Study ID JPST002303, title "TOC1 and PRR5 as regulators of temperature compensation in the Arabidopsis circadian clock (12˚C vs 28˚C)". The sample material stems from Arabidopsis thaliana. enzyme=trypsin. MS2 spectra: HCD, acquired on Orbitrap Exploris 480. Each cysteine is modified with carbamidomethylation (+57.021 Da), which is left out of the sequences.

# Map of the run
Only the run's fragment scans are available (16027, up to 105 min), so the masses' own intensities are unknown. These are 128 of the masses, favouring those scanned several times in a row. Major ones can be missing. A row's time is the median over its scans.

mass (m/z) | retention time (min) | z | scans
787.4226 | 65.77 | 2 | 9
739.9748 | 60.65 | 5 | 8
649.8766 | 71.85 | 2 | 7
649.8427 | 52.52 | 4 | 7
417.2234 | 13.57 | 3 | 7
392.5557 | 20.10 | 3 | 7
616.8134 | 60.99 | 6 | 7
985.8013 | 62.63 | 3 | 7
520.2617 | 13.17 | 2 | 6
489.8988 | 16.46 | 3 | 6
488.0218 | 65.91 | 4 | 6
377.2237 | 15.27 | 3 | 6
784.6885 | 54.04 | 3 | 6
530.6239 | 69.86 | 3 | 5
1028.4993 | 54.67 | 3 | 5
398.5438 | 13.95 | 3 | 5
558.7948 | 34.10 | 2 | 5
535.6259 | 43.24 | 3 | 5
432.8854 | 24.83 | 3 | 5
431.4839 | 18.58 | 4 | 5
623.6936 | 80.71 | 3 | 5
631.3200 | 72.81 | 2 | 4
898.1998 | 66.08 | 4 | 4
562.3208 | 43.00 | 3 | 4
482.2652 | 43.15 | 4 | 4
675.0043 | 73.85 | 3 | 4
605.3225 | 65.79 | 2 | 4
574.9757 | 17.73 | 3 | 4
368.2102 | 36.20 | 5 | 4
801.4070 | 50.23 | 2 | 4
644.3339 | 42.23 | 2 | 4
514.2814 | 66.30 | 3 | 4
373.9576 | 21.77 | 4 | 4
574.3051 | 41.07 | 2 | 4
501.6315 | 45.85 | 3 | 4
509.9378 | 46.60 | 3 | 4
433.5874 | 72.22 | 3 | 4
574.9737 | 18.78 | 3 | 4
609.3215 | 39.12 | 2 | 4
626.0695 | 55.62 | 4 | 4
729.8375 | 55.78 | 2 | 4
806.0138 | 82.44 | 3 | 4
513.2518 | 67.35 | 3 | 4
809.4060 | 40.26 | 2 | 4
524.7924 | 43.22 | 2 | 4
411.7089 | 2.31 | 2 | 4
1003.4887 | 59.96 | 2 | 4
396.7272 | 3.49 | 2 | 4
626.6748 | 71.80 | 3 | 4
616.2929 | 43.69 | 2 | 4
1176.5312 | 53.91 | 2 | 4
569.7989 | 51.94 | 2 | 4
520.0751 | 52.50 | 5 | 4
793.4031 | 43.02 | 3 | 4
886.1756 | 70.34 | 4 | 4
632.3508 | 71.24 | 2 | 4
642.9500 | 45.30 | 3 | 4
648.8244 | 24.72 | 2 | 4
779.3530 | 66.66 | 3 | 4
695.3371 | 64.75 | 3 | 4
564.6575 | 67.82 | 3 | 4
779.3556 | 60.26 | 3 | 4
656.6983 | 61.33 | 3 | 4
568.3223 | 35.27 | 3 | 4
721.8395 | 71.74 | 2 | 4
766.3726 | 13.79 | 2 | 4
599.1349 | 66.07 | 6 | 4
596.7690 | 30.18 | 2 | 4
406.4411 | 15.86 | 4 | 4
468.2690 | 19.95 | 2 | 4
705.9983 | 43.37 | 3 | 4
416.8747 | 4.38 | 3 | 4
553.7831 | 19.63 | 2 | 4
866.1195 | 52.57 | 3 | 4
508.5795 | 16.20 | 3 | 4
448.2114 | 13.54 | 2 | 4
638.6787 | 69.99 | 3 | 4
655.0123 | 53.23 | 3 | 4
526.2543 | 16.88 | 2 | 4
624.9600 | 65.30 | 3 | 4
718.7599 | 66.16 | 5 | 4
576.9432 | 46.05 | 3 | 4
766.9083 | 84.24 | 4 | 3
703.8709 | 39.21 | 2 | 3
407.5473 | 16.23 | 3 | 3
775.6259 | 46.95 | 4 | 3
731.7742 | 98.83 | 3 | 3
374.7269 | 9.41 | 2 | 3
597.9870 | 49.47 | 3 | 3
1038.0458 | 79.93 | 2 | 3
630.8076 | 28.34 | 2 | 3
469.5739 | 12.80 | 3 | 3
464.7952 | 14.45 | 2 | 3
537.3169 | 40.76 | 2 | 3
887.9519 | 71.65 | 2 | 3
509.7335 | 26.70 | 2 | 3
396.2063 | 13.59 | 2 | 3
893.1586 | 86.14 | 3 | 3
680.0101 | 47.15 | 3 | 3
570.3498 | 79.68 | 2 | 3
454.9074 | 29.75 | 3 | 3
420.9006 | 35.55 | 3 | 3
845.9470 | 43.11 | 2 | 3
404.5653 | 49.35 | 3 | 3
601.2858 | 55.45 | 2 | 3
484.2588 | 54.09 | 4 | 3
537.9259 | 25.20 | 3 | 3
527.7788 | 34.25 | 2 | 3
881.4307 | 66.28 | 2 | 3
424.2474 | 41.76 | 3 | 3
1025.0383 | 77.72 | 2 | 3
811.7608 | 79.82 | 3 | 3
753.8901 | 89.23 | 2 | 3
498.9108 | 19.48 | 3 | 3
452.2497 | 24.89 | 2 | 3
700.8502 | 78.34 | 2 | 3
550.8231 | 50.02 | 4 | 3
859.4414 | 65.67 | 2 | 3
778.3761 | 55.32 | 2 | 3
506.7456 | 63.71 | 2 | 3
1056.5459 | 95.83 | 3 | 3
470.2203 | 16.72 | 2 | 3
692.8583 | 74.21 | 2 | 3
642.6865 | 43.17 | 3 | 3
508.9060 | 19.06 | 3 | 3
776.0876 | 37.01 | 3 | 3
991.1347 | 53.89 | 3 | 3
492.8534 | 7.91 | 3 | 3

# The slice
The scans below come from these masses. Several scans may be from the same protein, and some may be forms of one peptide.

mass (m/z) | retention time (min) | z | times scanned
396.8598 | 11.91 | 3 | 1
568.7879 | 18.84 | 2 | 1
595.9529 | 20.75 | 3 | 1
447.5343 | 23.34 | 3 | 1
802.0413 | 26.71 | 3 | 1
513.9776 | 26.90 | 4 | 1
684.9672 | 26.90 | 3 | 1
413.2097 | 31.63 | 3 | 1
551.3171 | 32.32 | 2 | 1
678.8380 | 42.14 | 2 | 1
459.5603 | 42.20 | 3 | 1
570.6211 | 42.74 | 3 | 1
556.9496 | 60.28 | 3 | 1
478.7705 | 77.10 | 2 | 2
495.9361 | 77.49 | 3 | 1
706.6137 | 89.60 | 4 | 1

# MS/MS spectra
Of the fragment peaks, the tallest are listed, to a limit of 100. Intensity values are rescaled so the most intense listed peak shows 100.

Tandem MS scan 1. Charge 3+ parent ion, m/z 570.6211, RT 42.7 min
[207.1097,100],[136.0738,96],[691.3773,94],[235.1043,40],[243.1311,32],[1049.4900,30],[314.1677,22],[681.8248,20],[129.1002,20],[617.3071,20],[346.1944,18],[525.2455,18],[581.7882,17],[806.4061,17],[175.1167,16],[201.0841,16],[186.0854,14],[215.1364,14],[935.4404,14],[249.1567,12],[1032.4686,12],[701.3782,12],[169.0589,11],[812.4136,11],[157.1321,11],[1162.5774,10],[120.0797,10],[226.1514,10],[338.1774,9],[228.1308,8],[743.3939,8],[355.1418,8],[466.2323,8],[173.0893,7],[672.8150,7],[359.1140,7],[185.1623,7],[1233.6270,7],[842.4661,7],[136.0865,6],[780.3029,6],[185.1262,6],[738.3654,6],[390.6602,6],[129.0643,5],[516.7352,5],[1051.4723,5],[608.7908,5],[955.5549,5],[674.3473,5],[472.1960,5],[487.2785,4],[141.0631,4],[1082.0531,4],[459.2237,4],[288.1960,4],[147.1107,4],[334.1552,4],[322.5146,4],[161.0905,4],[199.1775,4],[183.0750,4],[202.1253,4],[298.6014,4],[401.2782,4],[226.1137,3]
Hits:
- AYIEALNEDPKQYR - almost certain, 99%
From: Protein THYLAKOID FORMATION 1, chloroplastic (THF1, Q9SKT0)
Peaks accounted for: 136.0738: immonium Y | 157.1321: int(AL-CO) | 173.0893: int(EA-CO) | 175.1167: y1 | 183.0750: int(EA-H2O) | 185.1262: int(AL) | 201.0841: int(EA) | 207.1097: a2 | 215.1364: int(IE-CO) | 226.1514: int(PK) | 228.1308: int(LN) | 235.1043: b2 | 243.1311: int(IE) | 314.1677: int(IEA) | 338.1774: y2 | 346.1944: y5++ | 359.1140: int(NED) | 459.2237: b4-H2O | 466.2323: y3 | 472.1960: int(LNED) | 516.7352: y8-NH3++ | 525.2455: y8++ | 581.7882: y9++ | 608.7908: y10-NH3++ | 617.3071: y10++ | 672.8150: y11-H2O++ | 674.3473: y5-NH3 | 681.8248: y11++ | 691.3773: y5 | 738.3654: y12++ | 806.4061: y6 | 935.4404: y7 | 1032.4686: y8-NH3 | 1049.4900: y8 | 1162.5774: y9

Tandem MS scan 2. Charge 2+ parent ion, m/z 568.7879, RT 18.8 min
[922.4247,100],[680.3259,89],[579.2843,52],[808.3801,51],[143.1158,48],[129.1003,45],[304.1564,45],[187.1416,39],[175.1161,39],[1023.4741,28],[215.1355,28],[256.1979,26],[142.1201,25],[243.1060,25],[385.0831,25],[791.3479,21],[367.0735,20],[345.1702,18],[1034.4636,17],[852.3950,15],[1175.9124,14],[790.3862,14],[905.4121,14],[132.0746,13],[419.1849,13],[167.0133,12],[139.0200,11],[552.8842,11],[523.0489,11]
Hits:
- LTNQTFQER - almost certain, 99%
From: ubiquitinyl hydrolase 1 (AT9943_LOCUS350, A0A7G2DRW9)
Peaks accounted for: 175.1161: y1 | 187.1416: a2 | 215.1355: b2 | 243.1060: int(NQ) | 304.1564: y2 | 579.2843: y4 | 680.3259: y5 | 808.3801: y6 | 922.4247: y7 | 1023.4741: y8

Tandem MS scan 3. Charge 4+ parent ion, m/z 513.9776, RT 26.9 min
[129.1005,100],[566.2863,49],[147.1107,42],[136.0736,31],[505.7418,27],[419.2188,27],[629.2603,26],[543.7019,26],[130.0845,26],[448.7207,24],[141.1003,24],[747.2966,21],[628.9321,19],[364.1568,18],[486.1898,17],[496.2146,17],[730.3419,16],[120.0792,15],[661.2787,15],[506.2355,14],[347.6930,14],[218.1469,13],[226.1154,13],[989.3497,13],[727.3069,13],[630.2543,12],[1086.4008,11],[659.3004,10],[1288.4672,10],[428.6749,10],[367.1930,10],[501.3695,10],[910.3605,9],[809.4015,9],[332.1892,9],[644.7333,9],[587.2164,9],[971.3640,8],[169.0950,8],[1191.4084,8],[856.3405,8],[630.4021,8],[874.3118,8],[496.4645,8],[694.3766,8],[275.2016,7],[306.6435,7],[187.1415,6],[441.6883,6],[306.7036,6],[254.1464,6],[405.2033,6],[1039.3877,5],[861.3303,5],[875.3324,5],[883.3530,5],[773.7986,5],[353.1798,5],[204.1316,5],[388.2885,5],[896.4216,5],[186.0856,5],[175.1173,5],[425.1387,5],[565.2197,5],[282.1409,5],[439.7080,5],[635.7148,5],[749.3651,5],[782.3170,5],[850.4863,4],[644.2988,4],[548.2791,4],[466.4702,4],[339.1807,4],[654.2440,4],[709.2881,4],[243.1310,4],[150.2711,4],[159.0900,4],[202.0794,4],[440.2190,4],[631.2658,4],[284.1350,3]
Hits:
- APWRGDDEDDSDKFSNAK - almost certain, 99%
From: hypothetical protein (AT9943_LOCUS2847, A0A7G2DZ50)
Peaks accounted for: 120.0792: immonium F | 129.1005: y1-H2O | 130.0845: y1-NH3 | 141.1003: a2 | 147.1107: y1 | 159.0900: immonium W | 169.0950: b2 | 218.1469: y2 | 332.1892: y3 | 339.1807: y6-NH3++ | 347.6930: y6++ | 405.2033: y7++ | 419.2188: y4 | 448.7207: y8++ | 496.2146: y17++++ | 496.4645: y17++++ M+1 | 506.2355: y9++ | 548.2791: y5-H2O | 566.2863: y5 | 628.9321: y16+++ | 661.2787: y17+++ | 694.3766: y6 | 727.3069: int(PWRGDD) | 809.4015: y7 | 910.3605: b8-NH3

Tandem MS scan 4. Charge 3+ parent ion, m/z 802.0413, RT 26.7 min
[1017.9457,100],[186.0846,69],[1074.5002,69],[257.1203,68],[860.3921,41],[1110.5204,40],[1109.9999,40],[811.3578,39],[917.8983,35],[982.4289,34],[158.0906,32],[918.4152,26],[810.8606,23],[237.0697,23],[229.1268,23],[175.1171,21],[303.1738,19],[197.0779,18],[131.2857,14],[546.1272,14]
Hits:
- NAALAEDVASSGRNEQSQGSEQR - highly likely, 90%
From: Golgin candidate 6 (GC6, B0F9L4)
Peaks accounted for: 158.0906: a2 | 175.1171: y1 | 186.0846: b2 | 229.1268: a3 | 257.1203: b3 | 303.1738: y2 | 810.8606: y15++ | 811.3578: y15++ M+1 | 860.3921: y16++ | 917.8983: y17++ | 982.4289: y18++ | 1017.9457: y19++ | 1074.5002: y20++ | 1109.9999: y21++

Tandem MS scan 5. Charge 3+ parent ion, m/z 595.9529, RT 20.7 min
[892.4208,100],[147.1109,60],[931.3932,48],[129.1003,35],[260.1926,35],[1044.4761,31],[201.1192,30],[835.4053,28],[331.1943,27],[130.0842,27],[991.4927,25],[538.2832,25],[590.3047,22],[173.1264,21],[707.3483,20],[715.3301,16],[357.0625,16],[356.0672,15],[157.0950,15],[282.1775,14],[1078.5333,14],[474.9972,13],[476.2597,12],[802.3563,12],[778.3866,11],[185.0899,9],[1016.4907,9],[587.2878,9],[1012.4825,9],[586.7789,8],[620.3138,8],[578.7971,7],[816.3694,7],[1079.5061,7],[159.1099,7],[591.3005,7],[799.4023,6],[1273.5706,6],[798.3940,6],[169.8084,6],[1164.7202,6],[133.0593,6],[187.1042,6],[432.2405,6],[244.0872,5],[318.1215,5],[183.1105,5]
Hits: no confident match

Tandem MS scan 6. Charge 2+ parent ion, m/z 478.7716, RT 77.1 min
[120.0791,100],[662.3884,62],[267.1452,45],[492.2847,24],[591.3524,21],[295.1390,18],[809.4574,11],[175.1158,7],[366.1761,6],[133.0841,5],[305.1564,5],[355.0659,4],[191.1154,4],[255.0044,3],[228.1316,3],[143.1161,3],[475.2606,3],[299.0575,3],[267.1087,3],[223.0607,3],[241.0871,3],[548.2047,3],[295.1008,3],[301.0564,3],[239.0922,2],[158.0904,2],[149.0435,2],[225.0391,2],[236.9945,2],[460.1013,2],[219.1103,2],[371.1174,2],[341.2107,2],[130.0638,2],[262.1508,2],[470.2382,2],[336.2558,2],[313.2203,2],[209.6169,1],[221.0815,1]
Hits:
- FFAVGLFR - almost certain, 99%
From: Protein THYLAKOID FORMATION 1, chloroplastic (THF1, Q9SKT0)
Peaks accounted for: 120.0791: immonium F | 158.0904: y1-NH3 | 175.1158: y1 | 191.1154: int(FA-CO) | 219.1103: int(FA) | 228.1316: int(AVG) | 267.1452: a2 | 295.1390: b2 | 305.1564: y2-NH3 | 341.2107: int(AVGL) | 366.1761: b3 | 475.2606: y4-NH3 | 492.2847: y4 | 591.3524: y5 | 662.3884: y6 | 809.4574: y7

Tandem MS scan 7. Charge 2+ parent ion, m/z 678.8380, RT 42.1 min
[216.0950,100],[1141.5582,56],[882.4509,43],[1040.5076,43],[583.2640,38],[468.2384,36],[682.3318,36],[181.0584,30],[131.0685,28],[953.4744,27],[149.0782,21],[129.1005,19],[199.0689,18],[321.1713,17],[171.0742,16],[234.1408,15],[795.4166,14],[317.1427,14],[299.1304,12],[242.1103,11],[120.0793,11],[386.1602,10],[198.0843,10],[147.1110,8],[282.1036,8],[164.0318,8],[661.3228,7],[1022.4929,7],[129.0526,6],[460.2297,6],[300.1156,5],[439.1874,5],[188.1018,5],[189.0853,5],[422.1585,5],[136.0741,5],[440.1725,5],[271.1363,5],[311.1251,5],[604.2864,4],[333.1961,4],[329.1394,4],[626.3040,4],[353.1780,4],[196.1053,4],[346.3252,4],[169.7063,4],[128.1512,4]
Hits:
- SQTSASLVDFSSK - almost certain, 99%
From: Protein THYLAKOID FORMATION 1, chloroplastic (THF1, Q9SKT0)
Peaks accounted for: 120.0793: immonium F | 129.1005: y1-H2O | 147.1110: y1 | 171.0742: int(TS-H2O) | 188.1018: a2 | 189.0853: int(TS) | 198.0843: b2-H2O | 199.0689: b2-NH3 | 216.0950: b2 | 234.1408: y2 | 299.1304: b3-H2O | 300.1156: b3-NH3 | 317.1427: b3 | 321.1713: y3 | 386.1602: b4-H2O | 468.2384: y4 | 583.2640: y5 | 626.3040: y12-H2O++ | 682.3318: y6 | 795.4166: y7 | 882.4509: y8 | 953.4744: y9 | 1022.4929: y10-H2O | 1040.5076: y10 | 1141.5582: y11

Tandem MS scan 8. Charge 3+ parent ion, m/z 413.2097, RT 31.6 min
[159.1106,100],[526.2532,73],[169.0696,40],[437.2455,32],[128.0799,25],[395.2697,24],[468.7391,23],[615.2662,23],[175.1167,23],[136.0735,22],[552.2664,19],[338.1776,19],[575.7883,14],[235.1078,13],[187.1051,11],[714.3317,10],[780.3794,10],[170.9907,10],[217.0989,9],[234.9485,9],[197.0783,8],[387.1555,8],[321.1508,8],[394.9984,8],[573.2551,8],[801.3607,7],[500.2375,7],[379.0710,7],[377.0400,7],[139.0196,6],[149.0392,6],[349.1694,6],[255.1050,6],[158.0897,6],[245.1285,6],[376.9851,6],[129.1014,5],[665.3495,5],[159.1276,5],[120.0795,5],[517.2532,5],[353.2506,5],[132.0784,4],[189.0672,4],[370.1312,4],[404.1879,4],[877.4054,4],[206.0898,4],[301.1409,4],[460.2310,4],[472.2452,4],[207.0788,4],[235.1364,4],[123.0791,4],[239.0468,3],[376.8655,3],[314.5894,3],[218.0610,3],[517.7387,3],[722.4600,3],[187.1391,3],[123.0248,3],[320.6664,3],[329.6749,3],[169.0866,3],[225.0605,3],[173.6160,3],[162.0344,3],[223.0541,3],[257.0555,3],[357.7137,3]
Hits:
- SVDRDLDVYR - almost certain, 99%
From: Protein THYLAKOID FORMATION 1, chloroplastic (THF1, Q9SKT0)
Peaks accounted for: 136.0735: immonium Y | 158.0897: y1-NH3 | 159.1106: a2 | 175.1167: y1 | 187.1051: b2 | 321.1508: y2-NH3 | 338.1776: y2 | 387.1555: int(DRD) | 437.2455: y3 | 460.2310: y7-NH3++ | 468.7391: y7++ | 500.2375: int(DRDL) | 517.2532: y8-H2O++ | 517.7387: y8-NH3++ | 526.2532: y8++ | 552.2664: y4 | 573.2551: b5 | 575.7883: y9++ | 665.3495: y5 | 780.3794: y6 | 801.3607: b7

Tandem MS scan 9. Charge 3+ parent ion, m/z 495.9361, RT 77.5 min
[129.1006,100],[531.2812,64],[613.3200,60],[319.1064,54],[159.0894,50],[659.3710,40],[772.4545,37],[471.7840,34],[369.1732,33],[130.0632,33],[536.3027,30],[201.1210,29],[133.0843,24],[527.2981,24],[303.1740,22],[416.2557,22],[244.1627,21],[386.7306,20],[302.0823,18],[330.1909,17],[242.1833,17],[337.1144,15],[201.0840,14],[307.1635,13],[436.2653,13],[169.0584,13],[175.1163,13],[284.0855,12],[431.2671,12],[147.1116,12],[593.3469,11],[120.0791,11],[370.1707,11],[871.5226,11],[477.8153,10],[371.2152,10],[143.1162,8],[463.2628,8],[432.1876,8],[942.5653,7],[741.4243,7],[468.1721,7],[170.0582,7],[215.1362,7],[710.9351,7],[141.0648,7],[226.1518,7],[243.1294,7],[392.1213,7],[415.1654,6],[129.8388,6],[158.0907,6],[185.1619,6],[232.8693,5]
Hits:
- EGDIEAVLKDIAGR - almost certain, 99%
From: Protein THYLAKOID FORMATION 1, chloroplastic (THF1, Q9SKT0)
Peaks accounted for: 158.0907: y1-NH3 | 169.0584: b2-H2O | 175.1163: y1 | 284.0855: b3-H2O | 303.1740: y3 | 330.1909: y6++ | 386.7306: y7++ | 416.2557: y4 | 436.2653: y8++ | 471.7840: y9++ | 527.2981: y10-H2O++ | 531.2812: y5 | 536.3027: y10++ | 659.3710: y6 | 772.4545: y7 | 871.5226: y8 | 942.5653: y9

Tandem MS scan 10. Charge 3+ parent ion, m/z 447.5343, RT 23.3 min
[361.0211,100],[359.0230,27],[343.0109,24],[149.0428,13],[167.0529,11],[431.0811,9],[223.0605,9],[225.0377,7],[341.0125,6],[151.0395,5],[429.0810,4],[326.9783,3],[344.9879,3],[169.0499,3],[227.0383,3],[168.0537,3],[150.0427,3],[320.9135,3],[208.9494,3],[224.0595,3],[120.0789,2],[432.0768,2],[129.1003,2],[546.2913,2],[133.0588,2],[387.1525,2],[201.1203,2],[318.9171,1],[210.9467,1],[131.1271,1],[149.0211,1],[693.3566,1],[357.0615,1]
Hits:
- DCGVESFGADRK - about even, 60%
From: Pyruvate dehydrogenase E1 component subunit alpha-2, mitochondrial (IAR4, Q8H1Y0), if the peptide is right
Peaks accounted for: 120.0789: immonium F | 546.2913: y5 | 693.3566: y6

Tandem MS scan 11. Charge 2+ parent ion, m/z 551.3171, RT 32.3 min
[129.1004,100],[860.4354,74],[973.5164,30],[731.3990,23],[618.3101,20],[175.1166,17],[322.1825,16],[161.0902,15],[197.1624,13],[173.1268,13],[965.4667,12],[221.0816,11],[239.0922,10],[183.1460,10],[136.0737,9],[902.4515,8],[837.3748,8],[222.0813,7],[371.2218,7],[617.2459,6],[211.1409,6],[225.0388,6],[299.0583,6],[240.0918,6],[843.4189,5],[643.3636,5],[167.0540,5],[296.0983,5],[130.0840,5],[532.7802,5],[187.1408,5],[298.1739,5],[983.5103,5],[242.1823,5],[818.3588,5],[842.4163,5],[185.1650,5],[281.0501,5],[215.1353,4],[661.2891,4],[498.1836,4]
Hits:
- KLELSDIAGR - almost certain, 99%
From: Pumilio homolog 5 (APUM5, Q9LJX4)
Peaks accounted for: 175.1166: y1 | 242.1823: b2 | 371.2218: b3 | 618.3101: y6 | 731.3990: y7 | 842.4163: y8-H2O | 860.4354: y8 | 973.5164: y9

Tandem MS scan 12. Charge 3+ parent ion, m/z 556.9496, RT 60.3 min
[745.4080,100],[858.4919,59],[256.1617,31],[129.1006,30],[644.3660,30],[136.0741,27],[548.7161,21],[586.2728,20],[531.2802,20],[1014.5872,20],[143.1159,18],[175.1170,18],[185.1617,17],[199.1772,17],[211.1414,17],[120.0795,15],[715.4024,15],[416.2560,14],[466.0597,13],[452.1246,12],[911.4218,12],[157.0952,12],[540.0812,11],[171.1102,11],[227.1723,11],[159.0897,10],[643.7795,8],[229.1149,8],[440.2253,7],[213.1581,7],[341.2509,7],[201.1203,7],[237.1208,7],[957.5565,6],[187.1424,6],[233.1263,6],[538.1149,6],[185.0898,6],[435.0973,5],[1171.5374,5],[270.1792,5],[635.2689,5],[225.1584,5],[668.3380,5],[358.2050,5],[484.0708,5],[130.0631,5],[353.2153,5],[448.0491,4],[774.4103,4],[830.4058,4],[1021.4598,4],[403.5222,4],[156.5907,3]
Hits:
- GLVIDPYNELDHQR - almost certain, 99%
From: Twinkle homolog protein, chloroplastic/mitochondrial (At1g30680, B5X582)
Peaks accounted for: 136.0741: immonium Y | 143.1159: a2 | 171.1102: b2 | 175.1170: y1 | 270.1792: b3 | 440.2253: y3 | 586.2728: y9++ | 635.2689: y10-NH3++ | 643.7795: y10++ | 668.3380: y5 | 911.4218: y7 | 1171.5374: y9
Looks chimeric with: VGVITIDQLR (2+), giving 157.0952: b2 | 256.1617: b3 | 416.2560: y3 | 531.2802: y4 | 644.3660: y5 | 745.4080: y6 | 858.4919: y7 | 957.5565: y8 | 1014.5872: y9

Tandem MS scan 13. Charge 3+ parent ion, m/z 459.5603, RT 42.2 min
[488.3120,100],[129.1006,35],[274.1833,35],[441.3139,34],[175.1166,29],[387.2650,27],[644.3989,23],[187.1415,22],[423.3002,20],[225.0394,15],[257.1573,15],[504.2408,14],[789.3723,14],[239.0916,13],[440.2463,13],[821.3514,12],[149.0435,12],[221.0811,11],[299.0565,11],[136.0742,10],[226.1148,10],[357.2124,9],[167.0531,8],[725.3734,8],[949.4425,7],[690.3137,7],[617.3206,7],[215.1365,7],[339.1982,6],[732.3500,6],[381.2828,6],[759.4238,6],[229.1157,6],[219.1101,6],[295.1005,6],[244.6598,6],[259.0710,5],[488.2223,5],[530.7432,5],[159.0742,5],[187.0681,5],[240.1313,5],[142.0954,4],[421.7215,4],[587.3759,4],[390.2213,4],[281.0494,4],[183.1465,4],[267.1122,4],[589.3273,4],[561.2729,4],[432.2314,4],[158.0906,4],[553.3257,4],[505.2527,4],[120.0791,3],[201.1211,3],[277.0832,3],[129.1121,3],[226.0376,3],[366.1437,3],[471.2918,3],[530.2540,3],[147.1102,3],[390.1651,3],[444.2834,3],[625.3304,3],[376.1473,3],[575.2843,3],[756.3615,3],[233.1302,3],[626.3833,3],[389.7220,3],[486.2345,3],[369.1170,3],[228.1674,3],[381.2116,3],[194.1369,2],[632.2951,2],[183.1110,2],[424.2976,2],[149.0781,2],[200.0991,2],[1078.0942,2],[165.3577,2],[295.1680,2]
Hits:
- IDAQKMEEWAR - highly likely, 90%
From: Protein THYLAKOID FORMATION 1, chloroplastic (THF1, Q9SKT0)
Peaks accounted for: 129.1121: immonium R | 158.0906: y1-NH3 | 175.1166: y1 | 201.1211: a2 | 229.1157: b2 | 432.2314: y3 | 530.2540: y8-H2O++ | 530.7432: y8-NH3++ | 561.2729: y4 | 690.3137: y5 | 821.3514: y6 | 949.4425: y7
Looks chimeric with: KVEM[+15.9949]LDGVTIVR (3+), giving 228.1674: b2 | 274.1833: y2 | 357.2124: b3 | 387.2650: y3 | 488.3120: y4 | 504.2408: b4 | 644.3989: y6 | 732.3500: b6 | 759.4238: y7 | 789.3723: b7

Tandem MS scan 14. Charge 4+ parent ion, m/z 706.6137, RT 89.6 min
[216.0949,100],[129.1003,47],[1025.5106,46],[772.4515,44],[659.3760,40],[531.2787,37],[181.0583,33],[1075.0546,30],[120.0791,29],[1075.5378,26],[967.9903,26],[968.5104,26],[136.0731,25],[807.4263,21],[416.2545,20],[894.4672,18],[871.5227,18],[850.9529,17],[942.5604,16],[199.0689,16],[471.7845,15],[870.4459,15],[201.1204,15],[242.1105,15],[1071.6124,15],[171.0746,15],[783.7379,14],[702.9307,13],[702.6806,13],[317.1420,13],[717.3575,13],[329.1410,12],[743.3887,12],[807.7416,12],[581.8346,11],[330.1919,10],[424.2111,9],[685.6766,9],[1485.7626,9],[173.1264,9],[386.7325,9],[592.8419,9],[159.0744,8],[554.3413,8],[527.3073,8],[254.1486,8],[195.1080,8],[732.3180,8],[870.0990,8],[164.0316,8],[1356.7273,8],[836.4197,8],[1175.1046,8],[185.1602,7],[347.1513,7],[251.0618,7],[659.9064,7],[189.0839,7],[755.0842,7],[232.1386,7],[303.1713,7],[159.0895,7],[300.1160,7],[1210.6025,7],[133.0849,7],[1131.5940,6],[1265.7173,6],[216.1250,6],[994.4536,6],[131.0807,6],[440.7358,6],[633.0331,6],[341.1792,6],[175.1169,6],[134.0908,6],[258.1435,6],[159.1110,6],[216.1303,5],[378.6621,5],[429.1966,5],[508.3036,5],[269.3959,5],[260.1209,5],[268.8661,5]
Compared with scan 9, this peptide measures about 1337.64 Da heavier. Shared peaks include scan 9's y5, y6, y6++, y7, y7++, y8, y9 and y9++.
Hits:
- SQTSASLVDFSSKEGDIEAVLKDIAGR - almost certain, 99%
From: Protein THYLAKOID FORMATION 1, chloroplastic (THF1, Q9SKT0)
Peaks accounted for: 120.0791: immonium F | 131.0807: int(SA-CO) | 159.0744: int(SA) | 171.0746: int(TS-H2O) | 173.1264: int(SL-CO) | 175.1169: y1 | 189.0839: int(TS) | 199.0689: b2-NH3 | 201.1204: int(SL) | 216.0949: b2 | 216.1303: int(SK) | 232.1386: y2 | 242.1105: int(TSA-H2O) | 258.1435: int(KE) | 260.1209: int(TSA) | 300.1160: b3-NH3 | 303.1713: y3 | 317.1420: b3 | 330.1919: y6++ | 347.1513: int(TSAS) | 386.7325: y7++ | 416.2545: y4 | 471.7845: y9++ | 531.2787: y5 | 592.8419: y11++ | 659.3760: y6 | 743.3887: y14++ | 772.4515: y7 | 783.7379: y22+++ | 807.4263: y23+++ | 836.4197: y24+++ | 850.9529: y16++ | 870.0990: y25+++ | 871.5227: y8 | 894.4672: y17++ | 942.5604: y9 | 967.9903: y18++ | 1025.5106: y19++ | 1071.6124: y10 | 1075.0546: y20++ | 1131.5940: y21++ | 1175.1046: y22++ | 1356.7273: y13 | 1485.7626: y14

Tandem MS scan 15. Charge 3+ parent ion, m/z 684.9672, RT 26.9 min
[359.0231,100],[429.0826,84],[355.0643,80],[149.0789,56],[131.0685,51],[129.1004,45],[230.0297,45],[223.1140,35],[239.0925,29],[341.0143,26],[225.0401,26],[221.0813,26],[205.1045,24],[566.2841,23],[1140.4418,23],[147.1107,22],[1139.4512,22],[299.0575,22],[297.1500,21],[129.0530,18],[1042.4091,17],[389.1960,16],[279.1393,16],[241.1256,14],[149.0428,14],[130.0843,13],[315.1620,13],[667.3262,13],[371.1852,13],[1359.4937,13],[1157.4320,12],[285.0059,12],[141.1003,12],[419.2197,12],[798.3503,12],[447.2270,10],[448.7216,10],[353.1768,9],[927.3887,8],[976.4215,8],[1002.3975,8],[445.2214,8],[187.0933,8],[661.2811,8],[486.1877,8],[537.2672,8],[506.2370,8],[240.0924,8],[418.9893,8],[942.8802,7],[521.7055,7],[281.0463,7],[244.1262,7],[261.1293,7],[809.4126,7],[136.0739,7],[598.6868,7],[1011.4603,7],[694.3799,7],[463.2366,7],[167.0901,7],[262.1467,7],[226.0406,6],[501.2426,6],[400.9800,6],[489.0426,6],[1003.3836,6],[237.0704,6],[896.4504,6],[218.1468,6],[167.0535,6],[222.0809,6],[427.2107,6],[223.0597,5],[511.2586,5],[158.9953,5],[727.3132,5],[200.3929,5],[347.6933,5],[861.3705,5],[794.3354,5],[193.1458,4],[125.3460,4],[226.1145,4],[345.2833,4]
Same neutral mass as scan 3, in a different charge state and at about the same time. Shared peaks include that scan's y4, y5, y6, y6++, y7, y8++, y9++ and y17+++.
Hits:
- APWRGDDEDDSDKFSNAK - almost certain, 99%
From: hypothetical protein (AT9943_LOCUS2847, A0A7G2DZ50)
Peaks accounted for: 129.1004: y1-H2O | 130.0843: y1-NH3 | 141.1003: a2 | 147.1107: y1 | 218.1468: y2 | 315.1620: y3-NH3 | 347.6933: y6++ | 419.2197: y4 | 448.7216: y8++ | 506.2370: y9++ | 521.7055: b9++ | 566.2841: y5 | 661.2811: y17+++ | 694.3799: y6 | 798.3503: b7 | 809.4126: y7 | 927.3887: b8 | 942.8802: y16++ | 1011.4603: y9 | 1042.4091: b9 | 1157.4320: b10 | 1359.4937: b12

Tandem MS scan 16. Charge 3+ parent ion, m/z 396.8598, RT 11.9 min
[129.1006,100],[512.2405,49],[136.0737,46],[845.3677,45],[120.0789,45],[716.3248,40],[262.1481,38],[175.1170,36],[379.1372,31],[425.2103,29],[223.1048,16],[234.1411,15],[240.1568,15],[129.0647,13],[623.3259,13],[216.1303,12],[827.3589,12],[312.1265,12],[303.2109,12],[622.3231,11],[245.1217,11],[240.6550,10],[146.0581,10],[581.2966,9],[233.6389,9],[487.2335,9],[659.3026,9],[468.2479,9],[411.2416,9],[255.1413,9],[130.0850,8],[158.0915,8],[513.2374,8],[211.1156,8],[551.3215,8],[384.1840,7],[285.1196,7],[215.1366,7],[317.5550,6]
Hits:
- AGSKEGFSYSR - almost certain, 99%
From: Protein THYLAKOID FORMATION 1, chloroplastic (THF1, Q9SKT0)
Peaks accounted for: 120.0789: immonium F | 129.0647: b2 | 136.0737: immonium Y | 158.0915: y1-NH3 | 175.1170: y1 | 216.1303: int(SK) | 245.1217: y2-NH3 | 262.1481: y2 | 425.2103: y3 | 487.2335: y8++ | 512.2405: y4 | 659.3026: y5 | 716.3248: y6 | 827.3589: y7-H2O | 845.3677: y7

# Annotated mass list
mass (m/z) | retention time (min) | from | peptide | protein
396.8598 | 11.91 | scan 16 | AGSKEGFSYSR | THF1
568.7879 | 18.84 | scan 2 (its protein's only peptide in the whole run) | LTNQTFQER | ubiquitinyl hydrolase 1 (A0A7G2DRW9) (rests on one peptide)
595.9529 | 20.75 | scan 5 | unknown | -
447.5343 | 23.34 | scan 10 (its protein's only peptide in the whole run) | DCGVESFGADRK (uncertain) | IAR4, if the peptide is right (rests on one peptide)
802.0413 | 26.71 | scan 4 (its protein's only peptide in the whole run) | NAALAEDVASSGRNEQSQGSEQR | GC6 (rests on one peptide)
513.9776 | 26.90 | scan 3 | APWRGDDEDDSDKFSNAK | hypothetical protein (A0A7G2DZ50)
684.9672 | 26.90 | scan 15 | APWRGDDEDDSDKFSNAK | hypothetical protein (A0A7G2DZ50)
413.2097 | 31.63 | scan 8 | SVDRDLDVYR | THF1
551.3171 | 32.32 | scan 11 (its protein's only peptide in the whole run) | KLELSDIAGR | APUM5 (rests on one peptide)
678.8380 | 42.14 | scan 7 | SQTSASLVDFSSK | THF1
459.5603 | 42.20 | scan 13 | IDAQKMEEWAR | THF1
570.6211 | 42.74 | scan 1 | AYIEALNEDPKQYR | THF1
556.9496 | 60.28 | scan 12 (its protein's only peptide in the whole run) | GLVIDPYNELDHQR | At1g30680 (rests on one peptide)
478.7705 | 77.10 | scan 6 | FFAVGLFR | THF1
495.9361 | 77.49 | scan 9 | EGDIEAVLKDIAGR | THF1
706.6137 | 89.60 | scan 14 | SQTSASLVDFSSKEGDIEAVLKDIAGR | THF1

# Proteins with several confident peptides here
- Scans 1, 6, 7, 8, 9, 13, 14 and 16: 8 peptides of Protein THYLAKOID FORMATION 1, chloroplastic (THF1, Q9SKT0). These scans cover residues 139-209 and 235-244 of its 300 residues.